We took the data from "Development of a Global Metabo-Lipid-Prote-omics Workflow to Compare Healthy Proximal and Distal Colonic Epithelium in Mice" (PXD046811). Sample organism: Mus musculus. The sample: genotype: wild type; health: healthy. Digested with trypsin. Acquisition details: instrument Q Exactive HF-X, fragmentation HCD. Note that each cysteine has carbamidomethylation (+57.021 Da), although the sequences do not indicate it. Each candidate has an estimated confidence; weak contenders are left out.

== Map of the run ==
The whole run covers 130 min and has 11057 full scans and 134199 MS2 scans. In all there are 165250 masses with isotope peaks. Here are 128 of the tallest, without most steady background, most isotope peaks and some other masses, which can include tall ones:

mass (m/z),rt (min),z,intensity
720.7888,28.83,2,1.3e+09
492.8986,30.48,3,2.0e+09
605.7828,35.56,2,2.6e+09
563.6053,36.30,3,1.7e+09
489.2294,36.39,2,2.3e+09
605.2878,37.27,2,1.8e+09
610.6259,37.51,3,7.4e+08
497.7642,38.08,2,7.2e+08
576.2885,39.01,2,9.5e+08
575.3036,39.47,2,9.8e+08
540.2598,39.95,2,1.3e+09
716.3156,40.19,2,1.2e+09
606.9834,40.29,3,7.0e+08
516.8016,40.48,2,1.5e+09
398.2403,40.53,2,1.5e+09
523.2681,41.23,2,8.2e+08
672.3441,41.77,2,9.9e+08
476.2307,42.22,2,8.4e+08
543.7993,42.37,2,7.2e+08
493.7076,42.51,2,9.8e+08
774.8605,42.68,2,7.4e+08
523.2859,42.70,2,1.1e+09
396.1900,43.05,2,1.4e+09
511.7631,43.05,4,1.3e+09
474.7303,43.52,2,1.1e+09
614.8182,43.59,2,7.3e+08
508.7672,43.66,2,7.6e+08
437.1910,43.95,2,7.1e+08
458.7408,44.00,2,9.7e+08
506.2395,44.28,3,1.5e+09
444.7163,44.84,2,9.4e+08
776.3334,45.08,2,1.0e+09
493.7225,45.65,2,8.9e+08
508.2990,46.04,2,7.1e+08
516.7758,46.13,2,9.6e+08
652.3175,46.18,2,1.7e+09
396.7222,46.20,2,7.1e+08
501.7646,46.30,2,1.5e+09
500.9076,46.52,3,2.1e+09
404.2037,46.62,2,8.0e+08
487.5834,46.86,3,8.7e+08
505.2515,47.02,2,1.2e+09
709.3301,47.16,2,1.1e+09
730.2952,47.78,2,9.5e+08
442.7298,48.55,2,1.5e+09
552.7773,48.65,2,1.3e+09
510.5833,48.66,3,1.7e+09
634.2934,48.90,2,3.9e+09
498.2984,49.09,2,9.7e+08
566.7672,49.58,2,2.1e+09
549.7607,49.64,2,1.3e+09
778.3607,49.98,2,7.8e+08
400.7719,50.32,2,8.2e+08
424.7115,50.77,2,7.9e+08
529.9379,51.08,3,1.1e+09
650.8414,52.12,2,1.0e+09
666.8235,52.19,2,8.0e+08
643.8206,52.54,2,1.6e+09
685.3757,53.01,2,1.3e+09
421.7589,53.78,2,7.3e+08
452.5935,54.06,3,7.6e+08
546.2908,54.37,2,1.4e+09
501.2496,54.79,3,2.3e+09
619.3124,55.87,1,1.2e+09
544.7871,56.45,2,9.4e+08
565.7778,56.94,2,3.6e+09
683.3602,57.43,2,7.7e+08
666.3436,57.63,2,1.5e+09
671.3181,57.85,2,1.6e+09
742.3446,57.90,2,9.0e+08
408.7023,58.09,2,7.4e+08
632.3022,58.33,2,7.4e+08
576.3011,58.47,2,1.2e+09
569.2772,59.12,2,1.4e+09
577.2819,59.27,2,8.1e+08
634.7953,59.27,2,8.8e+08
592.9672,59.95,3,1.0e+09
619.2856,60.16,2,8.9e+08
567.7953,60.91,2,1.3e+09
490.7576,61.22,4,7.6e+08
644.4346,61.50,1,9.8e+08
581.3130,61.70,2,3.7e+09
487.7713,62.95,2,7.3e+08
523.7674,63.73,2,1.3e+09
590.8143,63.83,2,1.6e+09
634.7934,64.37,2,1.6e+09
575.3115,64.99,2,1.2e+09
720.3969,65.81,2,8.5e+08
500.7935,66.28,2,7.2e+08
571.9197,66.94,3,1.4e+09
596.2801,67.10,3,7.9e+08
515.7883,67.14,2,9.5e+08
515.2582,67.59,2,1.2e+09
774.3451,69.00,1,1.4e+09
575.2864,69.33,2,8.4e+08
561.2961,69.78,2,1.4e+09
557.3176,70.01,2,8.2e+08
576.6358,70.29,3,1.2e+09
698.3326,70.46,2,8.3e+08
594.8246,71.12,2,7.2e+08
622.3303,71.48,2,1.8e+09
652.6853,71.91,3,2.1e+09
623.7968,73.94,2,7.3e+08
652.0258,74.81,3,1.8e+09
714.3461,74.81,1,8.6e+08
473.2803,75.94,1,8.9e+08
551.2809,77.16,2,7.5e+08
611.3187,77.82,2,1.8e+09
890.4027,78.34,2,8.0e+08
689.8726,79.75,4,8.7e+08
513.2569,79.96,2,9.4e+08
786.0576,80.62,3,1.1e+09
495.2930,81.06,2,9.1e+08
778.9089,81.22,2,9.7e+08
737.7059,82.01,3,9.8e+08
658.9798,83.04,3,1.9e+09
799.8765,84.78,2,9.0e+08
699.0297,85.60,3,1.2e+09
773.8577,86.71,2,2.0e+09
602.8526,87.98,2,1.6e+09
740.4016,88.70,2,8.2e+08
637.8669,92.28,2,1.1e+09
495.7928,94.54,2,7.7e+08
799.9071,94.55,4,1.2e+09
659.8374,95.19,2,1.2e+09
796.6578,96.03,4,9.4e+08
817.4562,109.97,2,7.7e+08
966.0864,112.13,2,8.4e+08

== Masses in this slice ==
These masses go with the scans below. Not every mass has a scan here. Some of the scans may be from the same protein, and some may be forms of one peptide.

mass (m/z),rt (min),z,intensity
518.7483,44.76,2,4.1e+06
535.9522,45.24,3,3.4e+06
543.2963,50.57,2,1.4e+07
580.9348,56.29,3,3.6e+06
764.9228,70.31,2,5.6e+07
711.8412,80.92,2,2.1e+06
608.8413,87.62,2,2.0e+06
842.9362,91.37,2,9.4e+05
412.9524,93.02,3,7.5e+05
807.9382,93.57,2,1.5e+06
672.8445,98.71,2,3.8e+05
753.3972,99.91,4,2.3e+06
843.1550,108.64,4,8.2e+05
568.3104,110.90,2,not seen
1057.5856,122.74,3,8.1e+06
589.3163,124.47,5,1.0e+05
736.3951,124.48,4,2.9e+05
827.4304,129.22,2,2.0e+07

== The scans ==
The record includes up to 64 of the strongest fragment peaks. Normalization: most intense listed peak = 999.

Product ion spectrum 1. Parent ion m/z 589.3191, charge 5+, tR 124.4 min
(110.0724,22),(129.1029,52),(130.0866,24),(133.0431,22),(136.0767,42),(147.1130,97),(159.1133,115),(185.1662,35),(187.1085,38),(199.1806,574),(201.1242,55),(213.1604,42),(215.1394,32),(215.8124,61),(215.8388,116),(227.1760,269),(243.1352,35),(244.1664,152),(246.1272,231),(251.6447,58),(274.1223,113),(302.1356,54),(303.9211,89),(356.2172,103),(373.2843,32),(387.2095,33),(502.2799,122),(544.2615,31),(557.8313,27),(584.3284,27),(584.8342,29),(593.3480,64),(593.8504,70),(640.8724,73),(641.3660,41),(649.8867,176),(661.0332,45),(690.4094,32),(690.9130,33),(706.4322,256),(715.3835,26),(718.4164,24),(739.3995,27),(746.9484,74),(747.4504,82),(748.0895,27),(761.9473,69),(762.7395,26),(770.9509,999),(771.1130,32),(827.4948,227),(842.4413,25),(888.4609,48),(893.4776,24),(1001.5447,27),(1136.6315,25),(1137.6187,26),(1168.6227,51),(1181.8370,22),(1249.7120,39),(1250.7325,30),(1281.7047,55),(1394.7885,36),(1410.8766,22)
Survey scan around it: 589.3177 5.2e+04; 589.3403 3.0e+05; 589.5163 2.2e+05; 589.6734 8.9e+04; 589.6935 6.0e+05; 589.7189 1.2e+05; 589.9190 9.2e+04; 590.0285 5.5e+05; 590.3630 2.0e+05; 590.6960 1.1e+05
Proposed peptides:
- SVDIEIAAYALLAHTLHHVSEGIPVMR (90%)
Annotated peaks:
(110.0724,22) <immonium H>,(129.1029,52) <?>,(130.0866,24) <?>,(133.0431,22) <?>,(136.0767,42) <immonium Y>,(147.1130,97) <?>,(159.1133,115) <a(2)>,(185.1662,35) <?>,(187.1085,38) <b(2)>,(199.1806,574) <?>,(201.1242,55) <?>,(213.1604,42) <?>,(215.1394,32) <?>,(215.8124,61) <?>,(215.8388,116) <?>,(227.1760,269) <?>,(243.1352,35) <y(4)-NH3 2+>,(244.1664,152) <?>,(246.1272,231) <?>,(251.6447,58) <y(4) 2+>,(274.1223,113) <?>,(302.1356,54) <b(3)>,(303.9211,89) <?>,(356.2172,103) <?>,(373.2843,32) <?>,(387.2095,33) <?>,(502.2799,122) <y(4)>,(544.2615,31) <b(5)>,(557.8313,27) <?>,(584.3284,27) <?>,(584.8342,29) <?>,(593.3480,64) <?>,(593.8504,70) <?>,(640.8724,73) <?>,(641.3660,41) <?>,(649.8867,176) <?>,(661.0332,45) <y(18) 3+>,(690.4094,32) <?>,(690.9130,33) <?>,(706.4322,256) <?>,(715.3835,26) <y(19) 3+>,(718.4164,24) <?>,(739.3995,27) <?>,(746.9484,74) <?>,(747.4504,82) <?>,(748.0895,27) <?>,(761.9473,69) <?>,(762.7395,26) <y(21) 3+>,(770.9509,999) <?>,(771.1130,32) <?>,(827.4948,227) <?>,(842.4413,25) <y(15) 2+>,(888.4609,48) <y(8)>,(893.4776,24) <?>,(1001.5447,27) <?>,(1136.6315,25) <?>,(1137.6187,26) <?>,(1168.6227,51) <?>,(1181.8370,22) <?>,(1249.7120,39) <?>,(1250.7325,30) <?>,(1281.7047,55) <?>,(1394.7885,36) <?>,(1410.8766,22) <?>

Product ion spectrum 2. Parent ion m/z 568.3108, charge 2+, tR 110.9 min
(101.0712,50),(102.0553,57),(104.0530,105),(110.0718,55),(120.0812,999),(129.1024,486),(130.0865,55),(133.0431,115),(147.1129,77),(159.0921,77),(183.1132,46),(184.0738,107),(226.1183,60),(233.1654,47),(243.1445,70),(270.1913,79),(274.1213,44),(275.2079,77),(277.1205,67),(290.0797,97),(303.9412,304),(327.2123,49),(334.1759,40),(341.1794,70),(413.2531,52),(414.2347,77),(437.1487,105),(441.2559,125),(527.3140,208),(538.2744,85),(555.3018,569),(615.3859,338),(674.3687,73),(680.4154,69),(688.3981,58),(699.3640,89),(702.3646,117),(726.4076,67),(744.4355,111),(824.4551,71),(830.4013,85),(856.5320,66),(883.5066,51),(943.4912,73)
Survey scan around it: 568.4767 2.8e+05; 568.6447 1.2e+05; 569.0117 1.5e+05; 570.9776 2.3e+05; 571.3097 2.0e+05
Proposed peptides: no reliable match

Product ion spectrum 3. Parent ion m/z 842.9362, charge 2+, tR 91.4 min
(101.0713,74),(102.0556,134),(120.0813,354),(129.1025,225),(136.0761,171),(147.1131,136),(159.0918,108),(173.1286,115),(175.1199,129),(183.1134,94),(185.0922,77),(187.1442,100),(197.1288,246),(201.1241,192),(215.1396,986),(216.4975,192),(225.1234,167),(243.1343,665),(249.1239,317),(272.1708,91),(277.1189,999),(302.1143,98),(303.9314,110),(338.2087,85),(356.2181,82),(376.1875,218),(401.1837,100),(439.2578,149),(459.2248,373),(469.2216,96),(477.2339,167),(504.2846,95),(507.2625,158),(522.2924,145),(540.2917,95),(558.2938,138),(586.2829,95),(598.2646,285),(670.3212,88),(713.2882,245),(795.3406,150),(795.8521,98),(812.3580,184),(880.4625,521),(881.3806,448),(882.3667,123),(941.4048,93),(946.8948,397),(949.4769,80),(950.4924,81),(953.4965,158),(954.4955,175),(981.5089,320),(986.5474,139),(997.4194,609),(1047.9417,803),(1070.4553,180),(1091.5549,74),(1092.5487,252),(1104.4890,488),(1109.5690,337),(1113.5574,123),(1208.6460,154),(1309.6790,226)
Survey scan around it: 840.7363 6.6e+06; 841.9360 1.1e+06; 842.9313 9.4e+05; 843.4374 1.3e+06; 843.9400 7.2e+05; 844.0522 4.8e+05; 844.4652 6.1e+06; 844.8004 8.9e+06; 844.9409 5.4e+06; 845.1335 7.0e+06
Proposed peptides:
- FEVTVQTPLYCSLK (99%)
Annotated peaks:
(101.0713,74) <immonium Q>,(102.0556,134) <immonium E>,(120.0813,354) <immonium F>,(129.1025,225) <y(1)-H2O>,(136.0761,171) <immonium Y>,(147.1131,136) <y(1)>,(159.0918,108) <?>,(173.1286,115) <?>,(175.1199,129) <?>,(183.1134,94) <?>,(185.0922,77) <?>,(187.1442,100) <?>,(197.1288,246) <?>,(201.1241,192) <?>,(215.1396,986) <?>,(216.4975,192) <?>,(225.1234,167) <?>,(243.1343,665) <?>,(249.1239,317) <a(2)>,(272.1708,91) <?>,(277.1189,999) <b(2)>,(302.1143,98) <?>,(303.9314,110) <?>,(338.2087,85) <?>,(356.2181,82) <?>,(376.1875,218) <b(3)>,(401.1837,100) <?>,(439.2578,149) <?>,(459.2248,373) <b(4)-H2O>,(469.2216,96) <?>,(477.2339,167) <b(4)>,(504.2846,95) <?>,(507.2625,158) <y(4)>,(522.2924,145) <?>,(540.2917,95) <?>,(558.2938,138) <b(5)-H2O>,(586.2829,95) <?>,(598.2646,285) <?>,(670.3212,88) <y(5)>,(713.2882,245) <?>,(795.3406,150) <?>,(795.8521,98) <?>,(812.3580,184) <?>,(880.4625,521) <y(7)>,(881.3806,448) <?>,(882.3667,123) <?>,(941.4048,93) <?>,(946.8948,397) <?>,(949.4769,80) <?>,(950.4924,81) <?>,(953.4965,158) <?>,(954.4955,175) <?>,(981.5089,320) <y(8)>,(986.5474,139) <?>,(997.4194,609) <?>,(1047.9417,803) <?>,(1070.4553,180) <?>,(1091.5549,74) <y(9)-H2O>,(1092.5487,252) <y(9)-NH3>,(1104.4890,488) <?>,(1109.5690,337) <y(9)>,(1113.5574,123) <?>,(1208.6460,154) <y(10)>,(1309.6790,226) <y(11)>

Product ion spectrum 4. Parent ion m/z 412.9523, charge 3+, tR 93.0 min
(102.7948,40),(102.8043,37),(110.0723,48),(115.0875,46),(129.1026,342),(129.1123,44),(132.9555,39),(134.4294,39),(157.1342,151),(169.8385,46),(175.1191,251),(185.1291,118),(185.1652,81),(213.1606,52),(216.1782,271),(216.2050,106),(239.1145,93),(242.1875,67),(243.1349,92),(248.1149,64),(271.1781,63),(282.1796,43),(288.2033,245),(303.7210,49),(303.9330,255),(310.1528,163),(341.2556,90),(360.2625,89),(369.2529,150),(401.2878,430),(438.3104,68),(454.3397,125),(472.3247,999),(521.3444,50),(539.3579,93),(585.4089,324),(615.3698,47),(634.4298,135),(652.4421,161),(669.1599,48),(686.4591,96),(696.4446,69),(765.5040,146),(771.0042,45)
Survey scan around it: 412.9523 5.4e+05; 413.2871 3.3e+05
Proposed peptides:
- IKVIPTLALLR (99%)
Annotated peaks:
(102.7948,40) <?>,(102.8043,37) <?>,(110.0723,48) <?>,(115.0875,46) <?>,(129.1026,342) <?>,(129.1123,44) <immonium R>,(132.9555,39) <?>,(134.4294,39) <?>,(157.1342,151) <internal-LA-CO>,(169.8385,46) <?>,(175.1191,251) <y(1)>,(185.1291,118) <internal-LA>,(185.1652,81) <internal-VI-CO>,(213.1606,52) <internal-VI>,(216.1782,271) <?>,(216.2050,106) <?>,(239.1145,93) <?>,(242.1875,67) <b(2)>,(243.1349,92) <?>,(248.1149,64) <?>,(271.1781,63) <y(2)-NH3>,(282.1796,43) <?>,(288.2033,245) <y(2)>,(303.7210,49) <?>,(303.9330,255) <?>,(310.1528,163) <?>,(341.2556,90) <b(3)>,(360.2625,89) <?>,(369.2529,150) <?>,(401.2878,430) <y(3)>,(438.3104,68) <internal-KVIP>,(454.3397,125) <b(4)>,(472.3247,999) <y(4)>,(521.3444,50) <?>,(539.3579,93) <?>,(585.4089,324) <y(5)>,(615.3698,47) <?>,(634.4298,135) <b(6)-H2O>,(652.4421,161) <b(6)>,(669.1599,48) <?>,(686.4591,96) <y(6)>,(696.4446,69) <?>,(765.5040,146) <y(7)-H2O>,(771.0042,45) <?>

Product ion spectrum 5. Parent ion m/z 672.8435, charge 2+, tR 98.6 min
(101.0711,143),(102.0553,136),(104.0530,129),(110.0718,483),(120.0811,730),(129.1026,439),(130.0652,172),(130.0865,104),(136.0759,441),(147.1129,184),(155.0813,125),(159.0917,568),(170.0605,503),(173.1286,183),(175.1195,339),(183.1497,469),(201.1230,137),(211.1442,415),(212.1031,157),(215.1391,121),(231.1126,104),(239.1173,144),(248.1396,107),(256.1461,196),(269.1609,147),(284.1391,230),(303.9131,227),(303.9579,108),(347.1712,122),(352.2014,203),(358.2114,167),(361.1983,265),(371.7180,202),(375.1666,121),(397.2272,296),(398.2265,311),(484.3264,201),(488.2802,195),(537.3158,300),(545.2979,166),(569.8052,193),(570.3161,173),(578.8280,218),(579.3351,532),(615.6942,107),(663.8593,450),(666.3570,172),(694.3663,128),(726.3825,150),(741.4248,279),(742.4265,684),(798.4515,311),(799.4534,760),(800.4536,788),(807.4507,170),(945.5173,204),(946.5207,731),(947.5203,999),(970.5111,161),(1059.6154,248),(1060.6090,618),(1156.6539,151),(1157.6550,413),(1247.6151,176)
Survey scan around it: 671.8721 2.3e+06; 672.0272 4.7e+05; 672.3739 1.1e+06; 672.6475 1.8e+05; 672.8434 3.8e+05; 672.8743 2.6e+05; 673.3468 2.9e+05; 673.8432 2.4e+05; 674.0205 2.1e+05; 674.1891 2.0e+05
Proposed peptides:
- PGGYYLFLQMR (90%)
Annotated peaks:
(101.0711,143) <immonium Q>,(102.0553,136) <?>,(104.0530,129) <immonium M>,(110.0718,483) <?>,(120.0811,730) <immonium F>,(129.1026,439) <?>,(130.0652,172) <?>,(130.0865,104) <?>,(136.0759,441) <immonium Y>,(147.1129,184) <?>,(155.0813,125) <b(2)>,(159.0917,568) <?>,(170.0605,503) <?>,(173.1286,183) <?>,(175.1195,339) <y(1)>,(183.1497,469) <?>,(201.1230,137) <?>,(211.1442,415) <?>,(212.1031,157) <b(3)>,(215.1391,121) <?>,(231.1126,104) <?>,(239.1173,144) <?>,(248.1396,107) <?>,(256.1461,196) <?>,(269.1609,147) <?>,(284.1391,230) <?>,(303.9131,227) <?>,(303.9579,108) <?>,(347.1712,122) <a(4)>,(352.2014,203) <?>,(358.2114,167) <?>,(361.1983,265) <?>,(371.7180,202) <?>,(375.1666,121) <b(4)>,(397.2272,296) <?>,(398.2265,311) <?>,(484.3264,201) <?>,(488.2802,195) <?>,(537.3158,300) <?>,(545.2979,166) <?>,(569.8052,193) <?>,(570.3161,173) <?>,(578.8280,218) <?>,(579.3351,532) <?>,(615.6942,107) <?>,(663.8593,450) <?>,(666.3570,172) <?>,(694.3663,128) <y(5)>,(726.3825,150) <?>,(741.4248,279) <?>,(742.4265,684) <?>,(798.4515,311) <?>,(799.4534,760) <?>,(800.4536,788) <?>,(807.4507,170) <y(6)>,(945.5173,204) <?>,(946.5207,731) <?>,(947.5203,999) <?>,(970.5111,161) <y(7)>,(1059.6154,248) <?>,(1060.6090,618) <?>,(1156.6539,151) <?>,(1157.6550,413) <?>,(1247.6151,176) <y(10)>

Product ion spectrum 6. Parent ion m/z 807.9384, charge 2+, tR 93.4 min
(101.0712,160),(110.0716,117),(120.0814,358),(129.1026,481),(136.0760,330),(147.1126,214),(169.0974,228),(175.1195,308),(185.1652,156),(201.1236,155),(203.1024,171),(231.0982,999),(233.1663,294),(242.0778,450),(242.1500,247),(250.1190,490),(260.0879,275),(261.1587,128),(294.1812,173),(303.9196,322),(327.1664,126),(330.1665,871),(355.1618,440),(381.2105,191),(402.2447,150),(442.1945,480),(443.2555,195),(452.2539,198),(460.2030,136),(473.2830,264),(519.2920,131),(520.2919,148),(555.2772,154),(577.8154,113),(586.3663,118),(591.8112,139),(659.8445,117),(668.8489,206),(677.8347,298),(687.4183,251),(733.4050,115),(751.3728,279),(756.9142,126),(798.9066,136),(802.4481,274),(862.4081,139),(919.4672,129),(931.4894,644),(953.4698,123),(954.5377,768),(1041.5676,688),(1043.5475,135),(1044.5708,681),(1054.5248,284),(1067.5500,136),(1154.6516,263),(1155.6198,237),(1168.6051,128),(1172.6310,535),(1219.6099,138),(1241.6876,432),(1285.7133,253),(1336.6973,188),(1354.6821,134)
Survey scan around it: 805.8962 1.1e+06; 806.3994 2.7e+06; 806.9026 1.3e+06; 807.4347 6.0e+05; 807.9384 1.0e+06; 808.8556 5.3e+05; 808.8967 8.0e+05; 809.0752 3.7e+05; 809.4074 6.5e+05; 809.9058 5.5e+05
Proposed peptides:
- TEVIQLEDTLAQVR (99%)
Annotated peaks:
(101.0712,160) <immonium Q>,(110.0716,117) <?>,(120.0814,358) <?>,(129.1026,481) <?>,(136.0760,330) <?>,(147.1126,214) <?>,(169.0974,228) <?>,(175.1195,308) <y(1)>,(185.1652,156) <?>,(201.1236,155) <?>,(203.1024,171) <a(2)>,(231.0982,999) <b(2)>,(233.1663,294) <?>,(242.0778,450) <?>,(242.1500,247) <?>,(250.1190,490) <?>,(260.0879,275) <?>,(261.1587,128) <?>,(294.1812,173) <?>,(303.9196,322) <?>,(327.1664,126) <?>,(330.1665,871) <b(3)>,(355.1618,440) <?>,(381.2105,191) <?>,(402.2447,150) <y(3)>,(442.1945,480) <?>,(443.2555,195) <b(4)>,(452.2539,198) <?>,(460.2030,136) <?>,(473.2830,264) <y(4)>,(519.2920,131) <?>,(520.2919,148) <?>,(555.2772,154) <?>,(577.8154,113) <y(10)-H2O 2+>,(586.3663,118) <y(5)>,(591.8112,139) <?>,(659.8445,117) <?>,(668.8489,206) <?>,(677.8347,298) <?>,(687.4183,251) <y(6)>,(733.4050,115) <?>,(751.3728,279) <?>,(756.9142,126) <?>,(798.9066,136) <?>,(802.4481,274) <y(7)>,(862.4081,139) <?>,(919.4672,129) <?>,(931.4894,644) <y(8)>,(953.4698,123) <?>,(954.5377,768) <?>,(1041.5676,688) <?>,(1043.5475,135) <?>,(1044.5708,681) <y(9)>,(1054.5248,284) <?>,(1067.5500,136) <?>,(1154.6516,263) <?>,(1155.6198,237) <y(10)-NH3>,(1168.6051,128) <?>,(1172.6310,535) <y(10)>,(1219.6099,138) <?>,(1241.6876,432) <?>,(1285.7133,253) <y(11)>,(1336.6973,188) <?>,(1354.6821,134) <?>

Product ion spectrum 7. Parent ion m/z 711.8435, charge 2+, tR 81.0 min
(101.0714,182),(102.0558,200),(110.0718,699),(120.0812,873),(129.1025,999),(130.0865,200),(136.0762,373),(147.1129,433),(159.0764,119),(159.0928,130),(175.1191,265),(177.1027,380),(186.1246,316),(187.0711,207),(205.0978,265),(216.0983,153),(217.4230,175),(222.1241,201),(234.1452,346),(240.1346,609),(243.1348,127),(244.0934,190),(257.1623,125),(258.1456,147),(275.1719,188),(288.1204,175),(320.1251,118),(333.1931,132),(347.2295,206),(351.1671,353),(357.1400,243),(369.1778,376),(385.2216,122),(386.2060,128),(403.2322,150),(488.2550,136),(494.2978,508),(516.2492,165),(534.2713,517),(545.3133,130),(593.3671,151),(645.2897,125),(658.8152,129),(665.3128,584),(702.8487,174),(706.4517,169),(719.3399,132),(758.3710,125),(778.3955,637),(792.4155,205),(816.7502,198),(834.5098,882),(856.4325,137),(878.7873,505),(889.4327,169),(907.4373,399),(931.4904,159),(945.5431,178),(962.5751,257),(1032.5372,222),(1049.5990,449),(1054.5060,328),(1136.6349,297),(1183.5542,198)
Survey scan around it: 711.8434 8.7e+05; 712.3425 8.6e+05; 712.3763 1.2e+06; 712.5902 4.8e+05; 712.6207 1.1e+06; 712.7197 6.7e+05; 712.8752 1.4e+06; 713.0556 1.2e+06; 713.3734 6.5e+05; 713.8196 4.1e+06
Proposed peptides:
- [Gln->pyro-Glu]-QKEFELMMQQK (99%)
Annotated peaks:
(101.0714,182) <immonium Q>,(102.0558,200) <immonium E>,(110.0718,699) <?>,(120.0812,873) <immonium F>,(129.1025,999) <y(1)-H2O>,(130.0865,200) <y(1)-NH3>,(136.0762,373) <?>,(147.1129,433) <y(1)>,(159.0764,119) <?>,(159.0928,130) <?>,(175.1191,265) <?>,(177.1027,380) <?>,(186.1246,316) <?>,(187.0711,207) <?>,(205.0978,265) <?>,(216.0983,153) <?>,(217.4230,175) <?>,(222.1241,201) <b(2)-H2O>,(234.1452,346) <?>,(240.1346,609) <b(2)>,(243.1348,127) <?>,(244.0934,190) <?>,(257.1623,125) <y(2)-H2O>,(258.1456,147) <y(2)-NH3>,(275.1719,188) <y(2)>,(288.1204,175) <?>,(320.1251,118) <?>,(333.1931,132) <?>,(347.2295,206) <?>,(351.1671,353) <b(3)-H2O>,(357.1400,243) <?>,(369.1778,376) <b(3)>,(385.2216,122) <y(3)-H2O>,(386.2060,128) <y(3)-NH3>,(403.2322,150) <y(3)>,(488.2550,136) <a(4)>,(494.2978,508) <?>,(516.2492,165) <b(4)>,(534.2713,517) <y(4)>,(545.3133,130) <?>,(593.3671,151) <?>,(645.2897,125) <b(5)>,(658.8152,129) <?>,(665.3128,584) <y(5)>,(702.8487,174) <?>,(706.4517,169) <?>,(719.3399,132) <?>,(758.3710,125) <b(6)>,(778.3955,637) <y(6)>,(792.4155,205) <?>,(816.7502,198) <?>,(834.5098,882) <?>,(856.4325,137) <?>,(878.7873,505) <?>,(889.4327,169) <y(7)-H2O>,(907.4373,399) <y(7)>,(931.4904,159) <?>,(945.5431,178) <?>,(962.5751,257) <?>,(1032.5372,222) <?>,(1049.5990,449) <?>,(1054.5060,328) <y(8)>,(1136.6349,297) <?>,(1183.5542,198) <y(9)>
Looks chimeric with: ADTSSQGALVFLSK, 2+, precursor 712.37. Ions: 187.0711 b(2) | 234.1452 y(2) | 288.1204 b(3) | 347.2295 y(3) | 494.2978 y(4) | 593.3671 y(5) | 706.4517 y(6) | 834.5098 y(8) | 962.5751 y(9) | 1049.5990 y(10) | 1136.6349 y(11)

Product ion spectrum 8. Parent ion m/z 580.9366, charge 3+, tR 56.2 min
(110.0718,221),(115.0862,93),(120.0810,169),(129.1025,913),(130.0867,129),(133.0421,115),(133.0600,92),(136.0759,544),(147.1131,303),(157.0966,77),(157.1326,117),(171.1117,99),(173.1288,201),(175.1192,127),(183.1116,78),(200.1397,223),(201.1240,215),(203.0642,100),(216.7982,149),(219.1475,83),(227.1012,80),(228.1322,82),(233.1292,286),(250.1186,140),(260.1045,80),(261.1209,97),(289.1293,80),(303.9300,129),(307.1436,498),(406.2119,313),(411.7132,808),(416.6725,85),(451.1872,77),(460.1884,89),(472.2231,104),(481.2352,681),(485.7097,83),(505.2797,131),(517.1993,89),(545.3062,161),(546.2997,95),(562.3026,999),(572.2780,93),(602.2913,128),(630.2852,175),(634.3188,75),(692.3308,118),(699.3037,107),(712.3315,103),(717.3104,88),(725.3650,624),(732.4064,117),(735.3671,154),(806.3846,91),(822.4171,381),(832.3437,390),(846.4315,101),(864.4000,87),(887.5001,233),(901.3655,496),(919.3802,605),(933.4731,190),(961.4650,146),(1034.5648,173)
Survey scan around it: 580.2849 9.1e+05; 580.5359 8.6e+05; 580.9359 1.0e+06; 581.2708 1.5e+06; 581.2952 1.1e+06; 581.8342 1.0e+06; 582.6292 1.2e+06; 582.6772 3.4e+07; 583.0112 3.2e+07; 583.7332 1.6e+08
Proposed peptides: no reliable match

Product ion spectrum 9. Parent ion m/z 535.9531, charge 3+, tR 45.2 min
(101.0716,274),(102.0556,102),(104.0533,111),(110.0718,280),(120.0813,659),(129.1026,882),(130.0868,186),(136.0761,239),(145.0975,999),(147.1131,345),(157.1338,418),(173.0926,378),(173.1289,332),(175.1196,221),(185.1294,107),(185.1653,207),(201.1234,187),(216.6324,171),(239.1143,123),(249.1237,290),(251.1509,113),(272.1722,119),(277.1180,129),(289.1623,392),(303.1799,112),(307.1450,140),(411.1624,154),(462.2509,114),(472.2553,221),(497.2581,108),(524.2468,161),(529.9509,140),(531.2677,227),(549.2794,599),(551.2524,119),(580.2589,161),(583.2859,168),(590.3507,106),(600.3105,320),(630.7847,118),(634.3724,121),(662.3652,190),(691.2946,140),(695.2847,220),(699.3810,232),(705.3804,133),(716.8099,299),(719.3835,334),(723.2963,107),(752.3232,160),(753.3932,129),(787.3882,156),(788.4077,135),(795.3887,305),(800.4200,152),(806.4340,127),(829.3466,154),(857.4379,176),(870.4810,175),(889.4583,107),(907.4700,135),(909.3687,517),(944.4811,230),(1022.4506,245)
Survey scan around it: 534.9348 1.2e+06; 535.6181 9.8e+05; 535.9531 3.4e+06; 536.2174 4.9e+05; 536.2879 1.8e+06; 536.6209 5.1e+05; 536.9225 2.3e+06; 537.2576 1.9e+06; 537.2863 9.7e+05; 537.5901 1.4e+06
Proposed peptides:
- RTGFSLGSTVQSHTK (99%)
Annotated peaks:
(101.0716,274) <immonium Q>,(102.0556,102) <?>,(104.0533,111) <?>,(110.0718,280) <immonium H>,(120.0813,659) <immonium F>,(129.1026,882) <y(1)-H2O>,(130.0868,186) <y(1)-NH3>,(136.0761,239) <?>,(145.0975,999) <?>,(147.1131,345) <y(1)>,(157.1338,418) <?>,(173.0926,378) <?>,(173.1289,332) <?>,(175.1196,221) <?>,(185.1294,107) <?>,(185.1653,207) <?>,(201.1234,187) <?>,(216.6324,171) <?>,(239.1143,123) <?>,(249.1237,290) <?>,(251.1509,113) <?>,(272.1722,119) <?>,(277.1180,129) <?>,(289.1623,392) <?>,(303.1799,112) <?>,(307.1450,140) <?>,(411.1624,154) <?>,(462.2509,114) <b(4)>,(472.2553,221) <y(4)>,(497.2581,108) <?>,(524.2468,161) <?>,(529.9509,140) <prec-H2O 3+>,(531.2677,227) <b(5)-H2O>,(549.2794,599) <b(5)>,(551.2524,119) <?>,(580.2589,161) <?>,(583.2859,168) <y(5)-NH3>,(590.3507,106) <?>,(600.3105,320) <y(5)>,(630.7847,118) <?>,(634.3724,121) <a(6)>,(662.3652,190) <b(6)>,(691.2946,140) <?>,(695.2847,220) <?>,(699.3810,232) <y(6)>,(705.3804,133) <?>,(716.8099,299) <?>,(719.3835,334) <b(7)>,(723.2963,107) <?>,(752.3232,160) <?>,(753.3932,129) <?>,(787.3882,156) <?>,(788.4077,135) <b(8)-H2O>,(795.3887,305) <?>,(800.4200,152) <y(7)>,(806.4340,127) <?>,(829.3466,154) <?>,(857.4379,176) <?>,(870.4810,175) <?>,(889.4583,107) <b(9)-H2O>,(907.4700,135) <b(9)>,(909.3687,517) <?>,(944.4811,230) <y(9)>,(1022.4506,245) <?>

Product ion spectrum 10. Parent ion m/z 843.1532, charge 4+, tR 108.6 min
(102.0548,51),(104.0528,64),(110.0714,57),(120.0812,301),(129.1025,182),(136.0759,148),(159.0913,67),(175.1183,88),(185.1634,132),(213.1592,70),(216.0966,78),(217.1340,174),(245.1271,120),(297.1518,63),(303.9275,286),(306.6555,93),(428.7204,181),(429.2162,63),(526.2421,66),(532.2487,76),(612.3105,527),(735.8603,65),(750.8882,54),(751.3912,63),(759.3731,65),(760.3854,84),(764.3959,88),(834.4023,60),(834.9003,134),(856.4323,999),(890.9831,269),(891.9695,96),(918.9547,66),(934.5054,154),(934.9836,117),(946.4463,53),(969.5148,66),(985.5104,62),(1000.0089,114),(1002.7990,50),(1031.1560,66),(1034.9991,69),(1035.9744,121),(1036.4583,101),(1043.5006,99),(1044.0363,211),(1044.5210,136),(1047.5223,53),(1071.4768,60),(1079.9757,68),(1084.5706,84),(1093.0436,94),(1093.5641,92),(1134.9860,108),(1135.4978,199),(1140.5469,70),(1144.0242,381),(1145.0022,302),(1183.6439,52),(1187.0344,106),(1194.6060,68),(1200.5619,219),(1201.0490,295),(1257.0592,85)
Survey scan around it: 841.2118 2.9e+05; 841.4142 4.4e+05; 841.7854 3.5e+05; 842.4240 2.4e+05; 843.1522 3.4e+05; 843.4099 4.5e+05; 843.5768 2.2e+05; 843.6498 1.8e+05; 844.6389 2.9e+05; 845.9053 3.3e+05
Proposed peptides:
- VIWDHLSTMYDMQ[Deamidated]ALHESEILPFPNPER (70%)
Annotated peaks:
(102.0548,51) <immonium E>,(104.0528,64) <immonium M>,(110.0714,57) <immonium H>,(120.0812,301) <immonium F>,(129.1025,182) <?>,(136.0759,148) <immonium Y>,(159.0913,67) <immonium W>,(175.1183,88) <y(1)>,(185.1634,132) <a(2)>,(213.1592,70) <b(2)>,(216.0966,78) <?>,(217.1340,174) <internal-PF-CO>,(245.1271,120) <internal-PF>,(297.1518,63) <?>,(303.9275,286) <?>,(306.6555,93) <y(5) 2+>,(428.7204,181) <y(7) 2+>,(429.2162,63) <?>,(526.2421,66) <?>,(532.2487,76) <?>,(612.3105,527) <y(5)>,(735.8603,65) <?>,(750.8882,54) <?>,(751.3912,63) <?>,(759.3731,65) <y(6)>,(760.3854,84) <?>,(764.3959,88) <b(6)>,(834.4023,60) <?>,(834.9003,134) <?>,(856.4323,999) <y(7)>,(890.9831,269) <?>,(891.9695,96) <?>,(918.9547,66) <?>,(934.5054,154) <?>,(934.9836,117) <?>,(946.4463,53) <?>,(969.5148,66) <y(8)>,(985.5104,62) <?>,(1000.0089,114) <?>,(1002.7990,50) <?>,(1031.1560,66) <?>,(1034.9991,69) <?>,(1035.9744,121) <?>,(1036.4583,101) <b(17) 2+>,(1043.5006,99) <?>,(1044.0363,211) <?>,(1044.5210,136) <?>,(1047.5223,53) <?>,(1071.4768,60) <b(18)-NH3 2+>,(1079.9757,68) <b(18) 2+>,(1084.5706,84) <?>,(1093.0436,94) <?>,(1093.5641,92) <?>,(1134.9860,108) <?>,(1135.4978,199) <b(19)-H2O 2+>,(1140.5469,70) <?>,(1144.0242,381) <y(19) 2+>,(1145.0022,302) <?>,(1183.6439,52) <?>,(1187.0344,106) <?>,(1194.6060,68) <y(10)-NH3>,(1200.5619,219) <y(20)-H2O 2+>,(1201.0490,295) <b(20) 2+>,(1257.0592,85) <?>

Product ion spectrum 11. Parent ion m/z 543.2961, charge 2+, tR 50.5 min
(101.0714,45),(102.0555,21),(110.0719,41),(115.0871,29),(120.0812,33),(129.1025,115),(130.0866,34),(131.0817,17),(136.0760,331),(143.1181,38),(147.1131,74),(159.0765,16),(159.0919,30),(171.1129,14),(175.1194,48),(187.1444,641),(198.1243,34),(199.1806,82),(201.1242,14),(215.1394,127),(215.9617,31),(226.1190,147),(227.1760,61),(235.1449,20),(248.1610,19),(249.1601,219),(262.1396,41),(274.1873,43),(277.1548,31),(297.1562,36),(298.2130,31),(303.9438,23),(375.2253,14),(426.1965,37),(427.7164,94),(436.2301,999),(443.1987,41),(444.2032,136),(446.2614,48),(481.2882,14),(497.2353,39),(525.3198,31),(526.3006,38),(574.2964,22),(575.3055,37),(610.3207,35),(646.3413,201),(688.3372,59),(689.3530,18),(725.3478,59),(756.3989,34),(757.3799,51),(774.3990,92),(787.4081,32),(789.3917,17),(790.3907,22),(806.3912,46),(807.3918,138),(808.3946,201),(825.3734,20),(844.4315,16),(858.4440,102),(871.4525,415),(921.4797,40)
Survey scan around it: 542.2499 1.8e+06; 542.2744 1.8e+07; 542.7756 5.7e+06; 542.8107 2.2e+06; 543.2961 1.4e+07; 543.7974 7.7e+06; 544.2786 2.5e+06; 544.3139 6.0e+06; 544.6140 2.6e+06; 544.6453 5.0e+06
Proposed peptides:
- TLPQAEALDK (99%)
Annotated peaks:
(101.0714,45) <immonium Q>,(102.0555,21) <immonium E>,(110.0719,41) <?>,(115.0871,29) <?>,(120.0812,33) <?>,(129.1025,115) <y(1)-H2O>,(130.0866,34) <y(1)-NH3>,(131.0817,17) <?>,(136.0760,331) <?>,(143.1181,38) <?>,(147.1131,74) <y(1)>,(159.0765,16) <?>,(159.0919,30) <?>,(171.1129,14) <?>,(175.1194,48) <?>,(187.1444,641) <a(2)>,(198.1243,34) <internal-PQ-CO>,(199.1806,82) <?>,(201.1242,14) <?>,(215.1394,127) <b(2)>,(215.9617,31) <?>,(226.1190,147) <internal-PQ>,(227.1760,61) <?>,(235.1449,20) <?>,(248.1610,19) <?>,(249.1601,219) <?>,(262.1396,41) <y(2)>,(274.1873,43) <?>,(277.1548,31) <?>,(297.1562,36) <internal-PQA>,(298.2130,31) <?>,(303.9438,23) <?>,(375.2253,14) <y(3)>,(426.1965,37) <internal-PQAE>,(427.7164,94) <y(8)-NH3 2+>,(436.2301,999) <y(8) 2+>,(443.1987,41) <?>,(444.2032,136) <?>,(446.2614,48) <y(4)>,(481.2882,14) <?>,(497.2353,39) <internal-PQAEA>,(525.3198,31) <?>,(526.3006,38) <?>,(574.2964,22) <?>,(575.3055,37) <y(5)>,(610.3207,35) <internal-PQAEAL>,(646.3413,201) <y(6)>,(688.3372,59) <?>,(689.3530,18) <?>,(725.3478,59) <?>,(756.3989,34) <?>,(757.3799,51) <y(7)-NH3>,(774.3990,92) <y(7)>,(787.4081,32) <?>,(789.3917,17) <?>,(790.3907,22) <?>,(806.3912,46) <?>,(807.3918,138) <?>,(808.3946,201) <?>,(825.3734,20) <?>,(844.4315,16) <?>,(858.4440,102) <?>,(871.4525,415) <y(8)>,(921.4797,40) <?>

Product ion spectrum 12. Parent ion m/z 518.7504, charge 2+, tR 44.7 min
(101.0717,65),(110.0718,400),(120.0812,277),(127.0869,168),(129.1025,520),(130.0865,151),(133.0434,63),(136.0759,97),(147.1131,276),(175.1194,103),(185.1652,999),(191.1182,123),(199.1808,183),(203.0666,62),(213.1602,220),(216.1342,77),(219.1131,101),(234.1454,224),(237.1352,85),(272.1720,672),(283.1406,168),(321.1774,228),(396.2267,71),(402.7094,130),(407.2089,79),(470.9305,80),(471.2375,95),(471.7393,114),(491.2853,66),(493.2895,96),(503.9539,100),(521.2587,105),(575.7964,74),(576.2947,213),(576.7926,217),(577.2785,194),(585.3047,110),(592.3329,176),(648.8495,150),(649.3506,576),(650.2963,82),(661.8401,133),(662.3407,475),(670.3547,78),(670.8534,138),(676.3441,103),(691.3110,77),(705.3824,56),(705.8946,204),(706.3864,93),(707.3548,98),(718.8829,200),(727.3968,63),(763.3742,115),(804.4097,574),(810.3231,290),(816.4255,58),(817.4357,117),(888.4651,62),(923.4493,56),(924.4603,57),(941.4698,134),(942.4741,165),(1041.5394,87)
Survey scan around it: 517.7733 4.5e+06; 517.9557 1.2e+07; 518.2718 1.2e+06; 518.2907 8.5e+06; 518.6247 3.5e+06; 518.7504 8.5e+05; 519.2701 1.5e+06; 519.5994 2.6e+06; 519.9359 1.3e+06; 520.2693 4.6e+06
Proposed peptides:
- LLCEVCSR (85%)
Annotated peaks:
(101.0717,65) <?>,(110.0718,400) <?>,(120.0812,277) <?>,(127.0869,168) <?>,(129.1025,520) <?>,(130.0865,151) <?>,(133.0434,63) <immonium C(cam)>,(136.0759,97) <?>,(147.1131,276) <?>,(175.1194,103) <y(1)>,(185.1652,999) <?>,(191.1182,123) <?>,(199.1808,183) <a(2)>,(203.0666,62) <?>,(213.1602,220) <?>,(216.1342,77) <?>,(219.1131,101) <?>,(234.1454,224) <?>,(237.1352,85) <?>,(272.1720,672) <?>,(283.1406,168) <?>,(321.1774,228) <?>,(396.2267,71) <?>,(402.7094,130) <?>,(407.2089,79) <?>,(470.9305,80) <?>,(471.2375,95) <?>,(471.7393,114) <?>,(491.2853,66) <?>,(493.2895,96) <?>,(503.9539,100) <?>,(521.2587,105) <y(4)>,(575.7964,74) <?>,(576.2947,213) <?>,(576.7926,217) <?>,(577.2785,194) <?>,(585.3047,110) <?>,(592.3329,176) <?>,(648.8495,150) <?>,(649.3506,576) <?>,(650.2963,82) <y(5)>,(661.8401,133) <?>,(662.3407,475) <?>,(670.3547,78) <?>,(670.8534,138) <?>,(676.3441,103) <?>,(691.3110,77) <?>,(705.3824,56) <?>,(705.8946,204) <?>,(706.3864,93) <?>,(707.3548,98) <?>,(718.8829,200) <?>,(727.3968,63) <?>,(763.3742,115) <?>,(804.4097,574) <?>,(810.3231,290) <y(6)>,(816.4255,58) <?>,(817.4357,117) <?>,(888.4651,62) <?>,(923.4493,56) <?>,(924.4603,57) <?>,(941.4698,134) <?>,(942.4741,165) <?>,(1041.5394,87) <?>

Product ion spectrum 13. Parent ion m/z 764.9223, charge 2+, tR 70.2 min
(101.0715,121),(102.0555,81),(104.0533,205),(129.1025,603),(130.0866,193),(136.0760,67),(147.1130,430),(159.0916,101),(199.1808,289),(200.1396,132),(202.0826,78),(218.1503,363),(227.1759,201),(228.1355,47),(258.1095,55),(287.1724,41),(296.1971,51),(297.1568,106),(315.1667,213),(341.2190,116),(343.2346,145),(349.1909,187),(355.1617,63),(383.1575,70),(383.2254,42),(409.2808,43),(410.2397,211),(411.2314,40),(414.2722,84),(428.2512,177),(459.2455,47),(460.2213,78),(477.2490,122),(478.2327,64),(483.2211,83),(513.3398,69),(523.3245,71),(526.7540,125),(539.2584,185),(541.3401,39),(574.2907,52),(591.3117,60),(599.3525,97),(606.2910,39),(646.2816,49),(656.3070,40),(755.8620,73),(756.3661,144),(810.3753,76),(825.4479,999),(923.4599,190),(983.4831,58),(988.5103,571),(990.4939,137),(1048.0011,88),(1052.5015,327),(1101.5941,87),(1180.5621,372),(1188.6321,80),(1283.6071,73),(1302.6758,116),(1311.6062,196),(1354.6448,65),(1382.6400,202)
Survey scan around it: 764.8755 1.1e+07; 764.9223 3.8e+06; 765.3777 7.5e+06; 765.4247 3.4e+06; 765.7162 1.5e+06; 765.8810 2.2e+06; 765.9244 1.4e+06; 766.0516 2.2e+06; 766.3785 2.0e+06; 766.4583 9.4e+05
Proposed peptides:
- LINSLYPEGQAPVK (99%)
Annotated peaks:
(101.0715,121) <immonium Q>,(102.0555,81) <immonium E>,(104.0533,205) <?>,(129.1025,603) <y(1)-H2O>,(130.0866,193) <y(1)-NH3>,(136.0760,67) <immonium Y>,(147.1130,430) <y(1)>,(159.0916,101) <?>,(199.1808,289) <a(2)>,(200.1396,132) <internal-IN-CO>,(202.0826,78) <internal-NS>,(218.1503,363) <?>,(227.1759,201) <b(2)>,(228.1355,47) <internal-IN>,(258.1095,55) <?>,(287.1724,41) <?>,(296.1971,51) <?>,(297.1568,106) <internal-QAP>,(315.1667,213) <internal-INS>,(341.2190,116) <b(3)>,(343.2346,145) <y(3)>,(349.1909,187) <?>,(355.1617,63) <?>,(383.1575,70) <?>,(383.2254,42) <?>,(409.2808,43) <?>,(410.2397,211) <b(4)-H2O>,(411.2314,40) <?>,(414.2722,84) <y(4)>,(428.2512,177) <b(4)>,(459.2455,47) <?>,(460.2213,78) <?>,(477.2490,122) <?>,(478.2327,64) <internal-NSLY>,(483.2211,83) <internal-PEGQA>,(513.3398,69) <a(5)>,(523.3245,71) <b(5)-H2O>,(526.7540,125) <?>,(539.2584,185) <?>,(541.3401,39) <b(5)>,(574.2907,52) <?>,(591.3117,60) <?>,(599.3525,97) <y(6)>,(606.2910,39) <?>,(646.2816,49) <?>,(656.3070,40) <?>,(755.8620,73) <?>,(756.3661,144) <?>,(810.3753,76) <?>,(825.4479,999) <y(8)>,(923.4599,190) <?>,(983.4831,58) <?>,(988.5103,571) <y(9)>,(990.4939,137) <?>,(1048.0011,88) <?>,(1052.5015,327) <?>,(1101.5941,87) <y(10)>,(1180.5621,372) <?>,(1188.6321,80) <y(11)>,(1283.6071,73) <?>,(1302.6758,116) <y(12)>,(1311.6062,196) <?>,(1354.6448,65) <?>,(1382.6400,202) <?>

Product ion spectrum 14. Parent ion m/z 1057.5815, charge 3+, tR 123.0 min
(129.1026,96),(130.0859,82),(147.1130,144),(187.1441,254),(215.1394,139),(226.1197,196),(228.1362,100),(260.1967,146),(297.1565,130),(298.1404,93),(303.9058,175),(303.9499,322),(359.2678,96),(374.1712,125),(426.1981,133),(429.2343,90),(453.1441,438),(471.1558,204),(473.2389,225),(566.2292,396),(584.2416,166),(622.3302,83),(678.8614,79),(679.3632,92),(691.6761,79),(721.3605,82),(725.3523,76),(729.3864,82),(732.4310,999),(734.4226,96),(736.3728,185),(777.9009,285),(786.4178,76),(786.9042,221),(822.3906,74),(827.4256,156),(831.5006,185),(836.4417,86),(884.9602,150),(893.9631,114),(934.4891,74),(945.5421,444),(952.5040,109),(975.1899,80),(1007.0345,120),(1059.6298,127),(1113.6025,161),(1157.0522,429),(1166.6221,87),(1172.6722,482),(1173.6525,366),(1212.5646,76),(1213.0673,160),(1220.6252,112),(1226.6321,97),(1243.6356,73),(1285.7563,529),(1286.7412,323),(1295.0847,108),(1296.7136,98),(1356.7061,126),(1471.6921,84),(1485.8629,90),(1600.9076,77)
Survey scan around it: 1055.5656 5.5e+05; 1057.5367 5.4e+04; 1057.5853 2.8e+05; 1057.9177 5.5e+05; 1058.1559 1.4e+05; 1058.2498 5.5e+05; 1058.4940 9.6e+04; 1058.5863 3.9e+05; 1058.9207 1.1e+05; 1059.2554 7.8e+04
Proposed peptides:
- TLPQAEALDKVYQIDTVINLNVPFEVIK (99%)
Annotated peaks:
(129.1026,96) <y(1)-H2O>,(130.0859,82) <y(1)-NH3>,(147.1130,144) <y(1)>,(187.1441,254) <a(2)>,(215.1394,139) <b(2)>,(226.1197,196) <?>,(228.1362,100) <?>,(260.1967,146) <y(2)>,(297.1565,130) <internal-PQA>,(298.1404,93) <?>,(303.9058,175) <?>,(303.9499,322) <?>,(359.2678,96) <y(3)>,(374.1712,125) <internal-PFE>,(426.1981,133) <internal-PQAE>,(429.2343,90) <internal-IDTV>,(453.1441,438) <?>,(471.1558,204) <?>,(473.2389,225) <internal-VPFE>,(566.2292,396) <?>,(584.2416,166) <?>,(622.3302,83) <b(6)-H2O>,(678.8614,79) <?>,(679.3632,92) <?>,(691.6761,79) <?>,(721.3605,82) <?>,(725.3523,76) <?>,(729.3864,82) <b(13) 2+>,(732.4310,999) <y(6)>,(734.4226,96) <y(13)-H2O 2+>,(736.3728,185) <?>,(777.9009,285) <?>,(786.4178,76) <?>,(786.9042,221) <?>,(822.3906,74) <?>,(827.4256,156) <?>,(831.5006,185) <y(7)>,(836.4417,86) <?>,(884.9602,150) <b(16)-H2O 2+>,(893.9631,114) <b(16) 2+>,(934.4891,74) <b(17)-H2O 2+>,(945.5421,444) <y(8)>,(952.5040,109) <?>,(975.1899,80) <?>,(1007.0345,120) <?>,(1059.6298,127) <?>,(1113.6025,161) <b(20) 2+>,(1157.0522,429) <?>,(1166.6221,87) <?>,(1172.6722,482) <y(10)>,(1173.6525,366) <?>,(1212.5646,76) <?>,(1213.0673,160) <?>,(1220.6252,112) <?>,(1226.6321,97) <?>,(1243.6356,73) <?>,(1285.7563,529) <y(11)>,(1286.7412,323) <?>,(1295.0847,108) <?>,(1296.7136,98) <?>,(1356.7061,126) <?>,(1471.6921,84) <?>,(1485.8629,90) <y(13)>,(1600.9076,77) <y(14)>

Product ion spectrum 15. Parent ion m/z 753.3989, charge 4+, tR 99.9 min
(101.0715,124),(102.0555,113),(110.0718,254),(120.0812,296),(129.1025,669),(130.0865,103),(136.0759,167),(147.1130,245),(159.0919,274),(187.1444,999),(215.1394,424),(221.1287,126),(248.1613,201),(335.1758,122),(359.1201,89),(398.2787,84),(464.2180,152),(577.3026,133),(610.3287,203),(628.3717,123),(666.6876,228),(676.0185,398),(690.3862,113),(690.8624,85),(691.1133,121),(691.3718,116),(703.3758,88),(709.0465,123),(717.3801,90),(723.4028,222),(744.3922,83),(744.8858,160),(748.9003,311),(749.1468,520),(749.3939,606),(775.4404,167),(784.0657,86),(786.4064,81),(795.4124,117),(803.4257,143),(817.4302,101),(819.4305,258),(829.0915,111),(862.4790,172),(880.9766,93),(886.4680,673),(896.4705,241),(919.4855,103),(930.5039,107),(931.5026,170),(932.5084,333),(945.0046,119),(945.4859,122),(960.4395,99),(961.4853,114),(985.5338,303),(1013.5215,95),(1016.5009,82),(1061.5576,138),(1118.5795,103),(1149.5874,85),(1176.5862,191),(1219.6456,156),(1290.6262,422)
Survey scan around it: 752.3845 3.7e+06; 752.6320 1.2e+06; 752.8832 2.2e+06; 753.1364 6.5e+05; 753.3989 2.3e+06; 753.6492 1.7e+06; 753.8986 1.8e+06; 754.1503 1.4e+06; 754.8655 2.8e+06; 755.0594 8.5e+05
Proposed peptides:
- KGVLETFSGTETNKIWPHVYSFLQTK (99%)
Annotated peaks:
(101.0715,124) <immonium Q>,(102.0555,113) <immonium E>,(110.0718,254) <immonium H>,(120.0812,296) <immonium F>,(129.1025,669) <y(1)-H2O>,(130.0865,103) <y(1)-NH3>,(136.0759,167) <immonium Y>,(147.1130,245) <y(1)>,(159.0919,274) <immonium W>,(187.1444,999) <?>,(215.1394,424) <?>,(221.1287,126) <?>,(248.1613,201) <y(2)>,(335.1758,122) <?>,(359.1201,89) <?>,(398.2787,84) <b(4)>,(464.2180,152) <?>,(577.3026,133) <?>,(610.3287,203) <y(10) 2+>,(628.3717,123) <b(6)>,(666.6876,228) <?>,(676.0185,398) <b(18) 3+>,(690.3862,113) <?>,(690.8624,85) <?>,(691.1133,121) <?>,(691.3718,116) <?>,(703.3758,88) <y(11) 2+>,(709.0465,123) <b(19) 3+>,(717.3801,90) <?>,(723.4028,222) <y(6)>,(744.3922,83) <?>,(744.8858,160) <?>,(748.9003,311) <prec-H2O 4+>,(749.1468,520) <prec-NH3 4+>,(749.3939,606) <prec-NH3 4+ iso1>,(775.4404,167) <b(7)>,(784.0657,86) <?>,(786.4064,81) <?>,(795.4124,117) <?>,(803.4257,143) <b(15) 2+>,(817.4302,101) <?>,(819.4305,258) <?>,(829.0915,111) <?>,(862.4790,172) <b(8)>,(880.9766,93) <y(14) 2+>,(886.4680,673) <y(7)>,(896.4705,241) <b(16) 2+>,(919.4855,103) <b(9)>,(930.5039,107) <?>,(931.5026,170) <y(15) 2+>,(932.5084,333) <?>,(945.0046,119) <b(17) 2+>,(945.4859,122) <?>,(960.4395,99) <?>,(961.4853,114) <y(25) 3+>,(985.5338,303) <y(8)>,(1013.5215,95) <b(18) 2+>,(1016.5009,82) <?>,(1061.5576,138) <?>,(1118.5795,103) <y(19) 2+>,(1149.5874,85) <b(11)>,(1176.5862,191) <?>,(1219.6456,156) <y(10)>,(1290.6262,422) <?>
Looks chimeric with: TLNDELEIIEGMK, 2+, precursor 752.88. Ions: 215.1394 b(2) | 335.1758 y(3) | 464.2180 y(4) | 577.3026 y(5) | 690.3862 y(6) | 819.4305 y(7) | 932.5084 y(8) | 1061.5576 y(9) | 1176.5862 y(10) | 1290.6262 y(11)

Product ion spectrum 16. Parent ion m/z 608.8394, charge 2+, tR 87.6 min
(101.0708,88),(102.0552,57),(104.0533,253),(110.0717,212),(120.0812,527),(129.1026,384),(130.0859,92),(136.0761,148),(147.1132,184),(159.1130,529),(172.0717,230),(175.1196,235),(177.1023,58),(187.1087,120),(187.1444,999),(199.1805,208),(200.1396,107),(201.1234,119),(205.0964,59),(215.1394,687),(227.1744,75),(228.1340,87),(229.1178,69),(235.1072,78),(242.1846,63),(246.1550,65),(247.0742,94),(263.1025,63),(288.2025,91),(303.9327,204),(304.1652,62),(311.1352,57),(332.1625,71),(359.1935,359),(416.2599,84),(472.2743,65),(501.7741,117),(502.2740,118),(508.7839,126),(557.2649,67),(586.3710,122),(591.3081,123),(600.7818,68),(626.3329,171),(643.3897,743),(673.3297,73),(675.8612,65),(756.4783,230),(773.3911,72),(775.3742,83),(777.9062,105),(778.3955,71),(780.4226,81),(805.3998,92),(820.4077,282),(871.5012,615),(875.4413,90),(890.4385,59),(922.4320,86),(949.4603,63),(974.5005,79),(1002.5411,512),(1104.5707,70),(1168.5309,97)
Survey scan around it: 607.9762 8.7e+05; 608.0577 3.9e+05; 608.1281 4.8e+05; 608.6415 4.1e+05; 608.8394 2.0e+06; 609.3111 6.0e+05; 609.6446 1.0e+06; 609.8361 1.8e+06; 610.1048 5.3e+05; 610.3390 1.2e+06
Proposed peptides:
- TLMN[Deamidated]LGGLAVAR (99%)
Annotated peaks:
(101.0708,88) <?>,(102.0552,57) <?>,(104.0533,253) <immonium M>,(110.0717,212) <?>,(120.0812,527) <?>,(129.1026,384) <?>,(130.0859,92) <?>,(136.0761,148) <?>,(147.1132,184) <?>,(159.1130,529) <?>,(172.0717,230) <?>,(175.1196,235) <y(1)>,(177.1023,58) <?>,(187.1087,120) <?>,(187.1444,999) <a(2)>,(199.1805,208) <?>,(200.1396,107) <?>,(201.1234,119) <internal-N[Deamidated]L-CO>,(205.0964,59) <?>,(215.1394,687) <b(2)>,(227.1744,75) <?>,(228.1340,87) <internal-LGG>,(229.1178,69) <internal-N[Deamidated]L>,(235.1072,78) <?>,(242.1846,63) <?>,(246.1550,65) <y(2)>,(247.0742,94) <internal-MN[Deamidated]>,(263.1025,63) <?>,(288.2025,91) <?>,(303.9327,204) <?>,(304.1652,62) <?>,(311.1352,57) <?>,(332.1625,71) <?>,(359.1935,359) <?>,(416.2599,84) <y(4)>,(472.2743,65) <?>,(501.7741,117) <y(10) 2+>,(502.2740,118) <y(10) 2+ iso1>,(508.7839,126) <?>,(557.2649,67) <b(5)-NH3>,(586.3710,122) <y(6)>,(591.3081,123) <?>,(600.7818,68) <?>,(626.3329,171) <?>,(643.3897,743) <y(7)>,(673.3297,73) <?>,(675.8612,65) <?>,(756.4783,230) <y(8)>,(773.3911,72) <?>,(775.3742,83) <?>,(777.9062,105) <?>,(778.3955,71) <?>,(780.4226,81) <?>,(805.3998,92) <?>,(820.4077,282) <?>,(871.5012,615) <y(9)>,(875.4413,90) <?>,(890.4385,59) <?>,(922.4320,86) <?>,(949.4603,63) <?>,(974.5005,79) <?>,(1002.5411,512) <y(10)>,(1104.5707,70) <?>,(1168.5309,97) <?>

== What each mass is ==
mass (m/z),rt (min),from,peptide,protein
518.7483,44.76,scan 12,LLCEVCSR,Usp16
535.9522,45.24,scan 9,RTGFSLGSTVQSHTK,Gbp2 (or a close relative)
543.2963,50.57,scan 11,TLPQAEALDK,Ak3
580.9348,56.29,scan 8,unlabelled,-
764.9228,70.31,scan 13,LINSLYPEGQAPVK,Tagln2
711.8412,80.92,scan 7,[Gln->pyro-Glu]-QKEFELMMQQK,Gbp2
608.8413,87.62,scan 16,TLMN[Deamidated]LGGLAVAR,Tagln2
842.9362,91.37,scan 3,FEVTVQTPLYCSLK,Cd109
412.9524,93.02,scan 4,IKVIPTLALLR,Txndc9
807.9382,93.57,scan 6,TEVIQLEDTLAQVR,Rnf40 (or a close relative)
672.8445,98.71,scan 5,PGGYYLFLQMR,Gbp2
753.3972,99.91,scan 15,KGVLETFSGTETNKIWPHVYSFLQTK,Ak3
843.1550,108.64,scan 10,VIWDHLSTMYDMQ[Deamidated]ALHESEILPFPNPER (uncertain),"Mrgbp, if the peptide is right"
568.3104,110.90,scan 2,unlabelled,-
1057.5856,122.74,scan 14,TLPQAEALDKVYQIDTVINLNVPFEVIK,Ak3
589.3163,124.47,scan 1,SVDIEIAAYALLAHTLHHVSEGIPVMR,Cd109
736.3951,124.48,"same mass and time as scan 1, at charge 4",SVDIEIAAYALLAHTLHHVSEGIPVMR,Cd109
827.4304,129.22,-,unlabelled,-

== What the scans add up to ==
- Scans 1 and 3: 2 peptides of CD109 antigen (Cd109, Q8R422). These scans cover residues 228-241 and 1141-1167 of its 1442 residues.
- Scans 5, 7 and 9: 3 peptides of Guanylate-binding protein 2 (Gbp2, Q9Z0E6). These scans cover residues 62-76, 428-438 and 508-518 of its 589 residues. 1 of the peptides could also come from a close relative.
- Scans 11, 14 and 15: 3 peptides of GTP:AMP phosphotransferase AK3, mitochondrial (Ak3, Q9WTP7). These scans cover residues 95-122 and 190-215 of its 227 residues.
- Scans 13 and 16: 2 peptides of Transgelin-2 (Tagln2, Q9WVA4). These scans cover residues 65-78 and 128-139 of its 199 residues.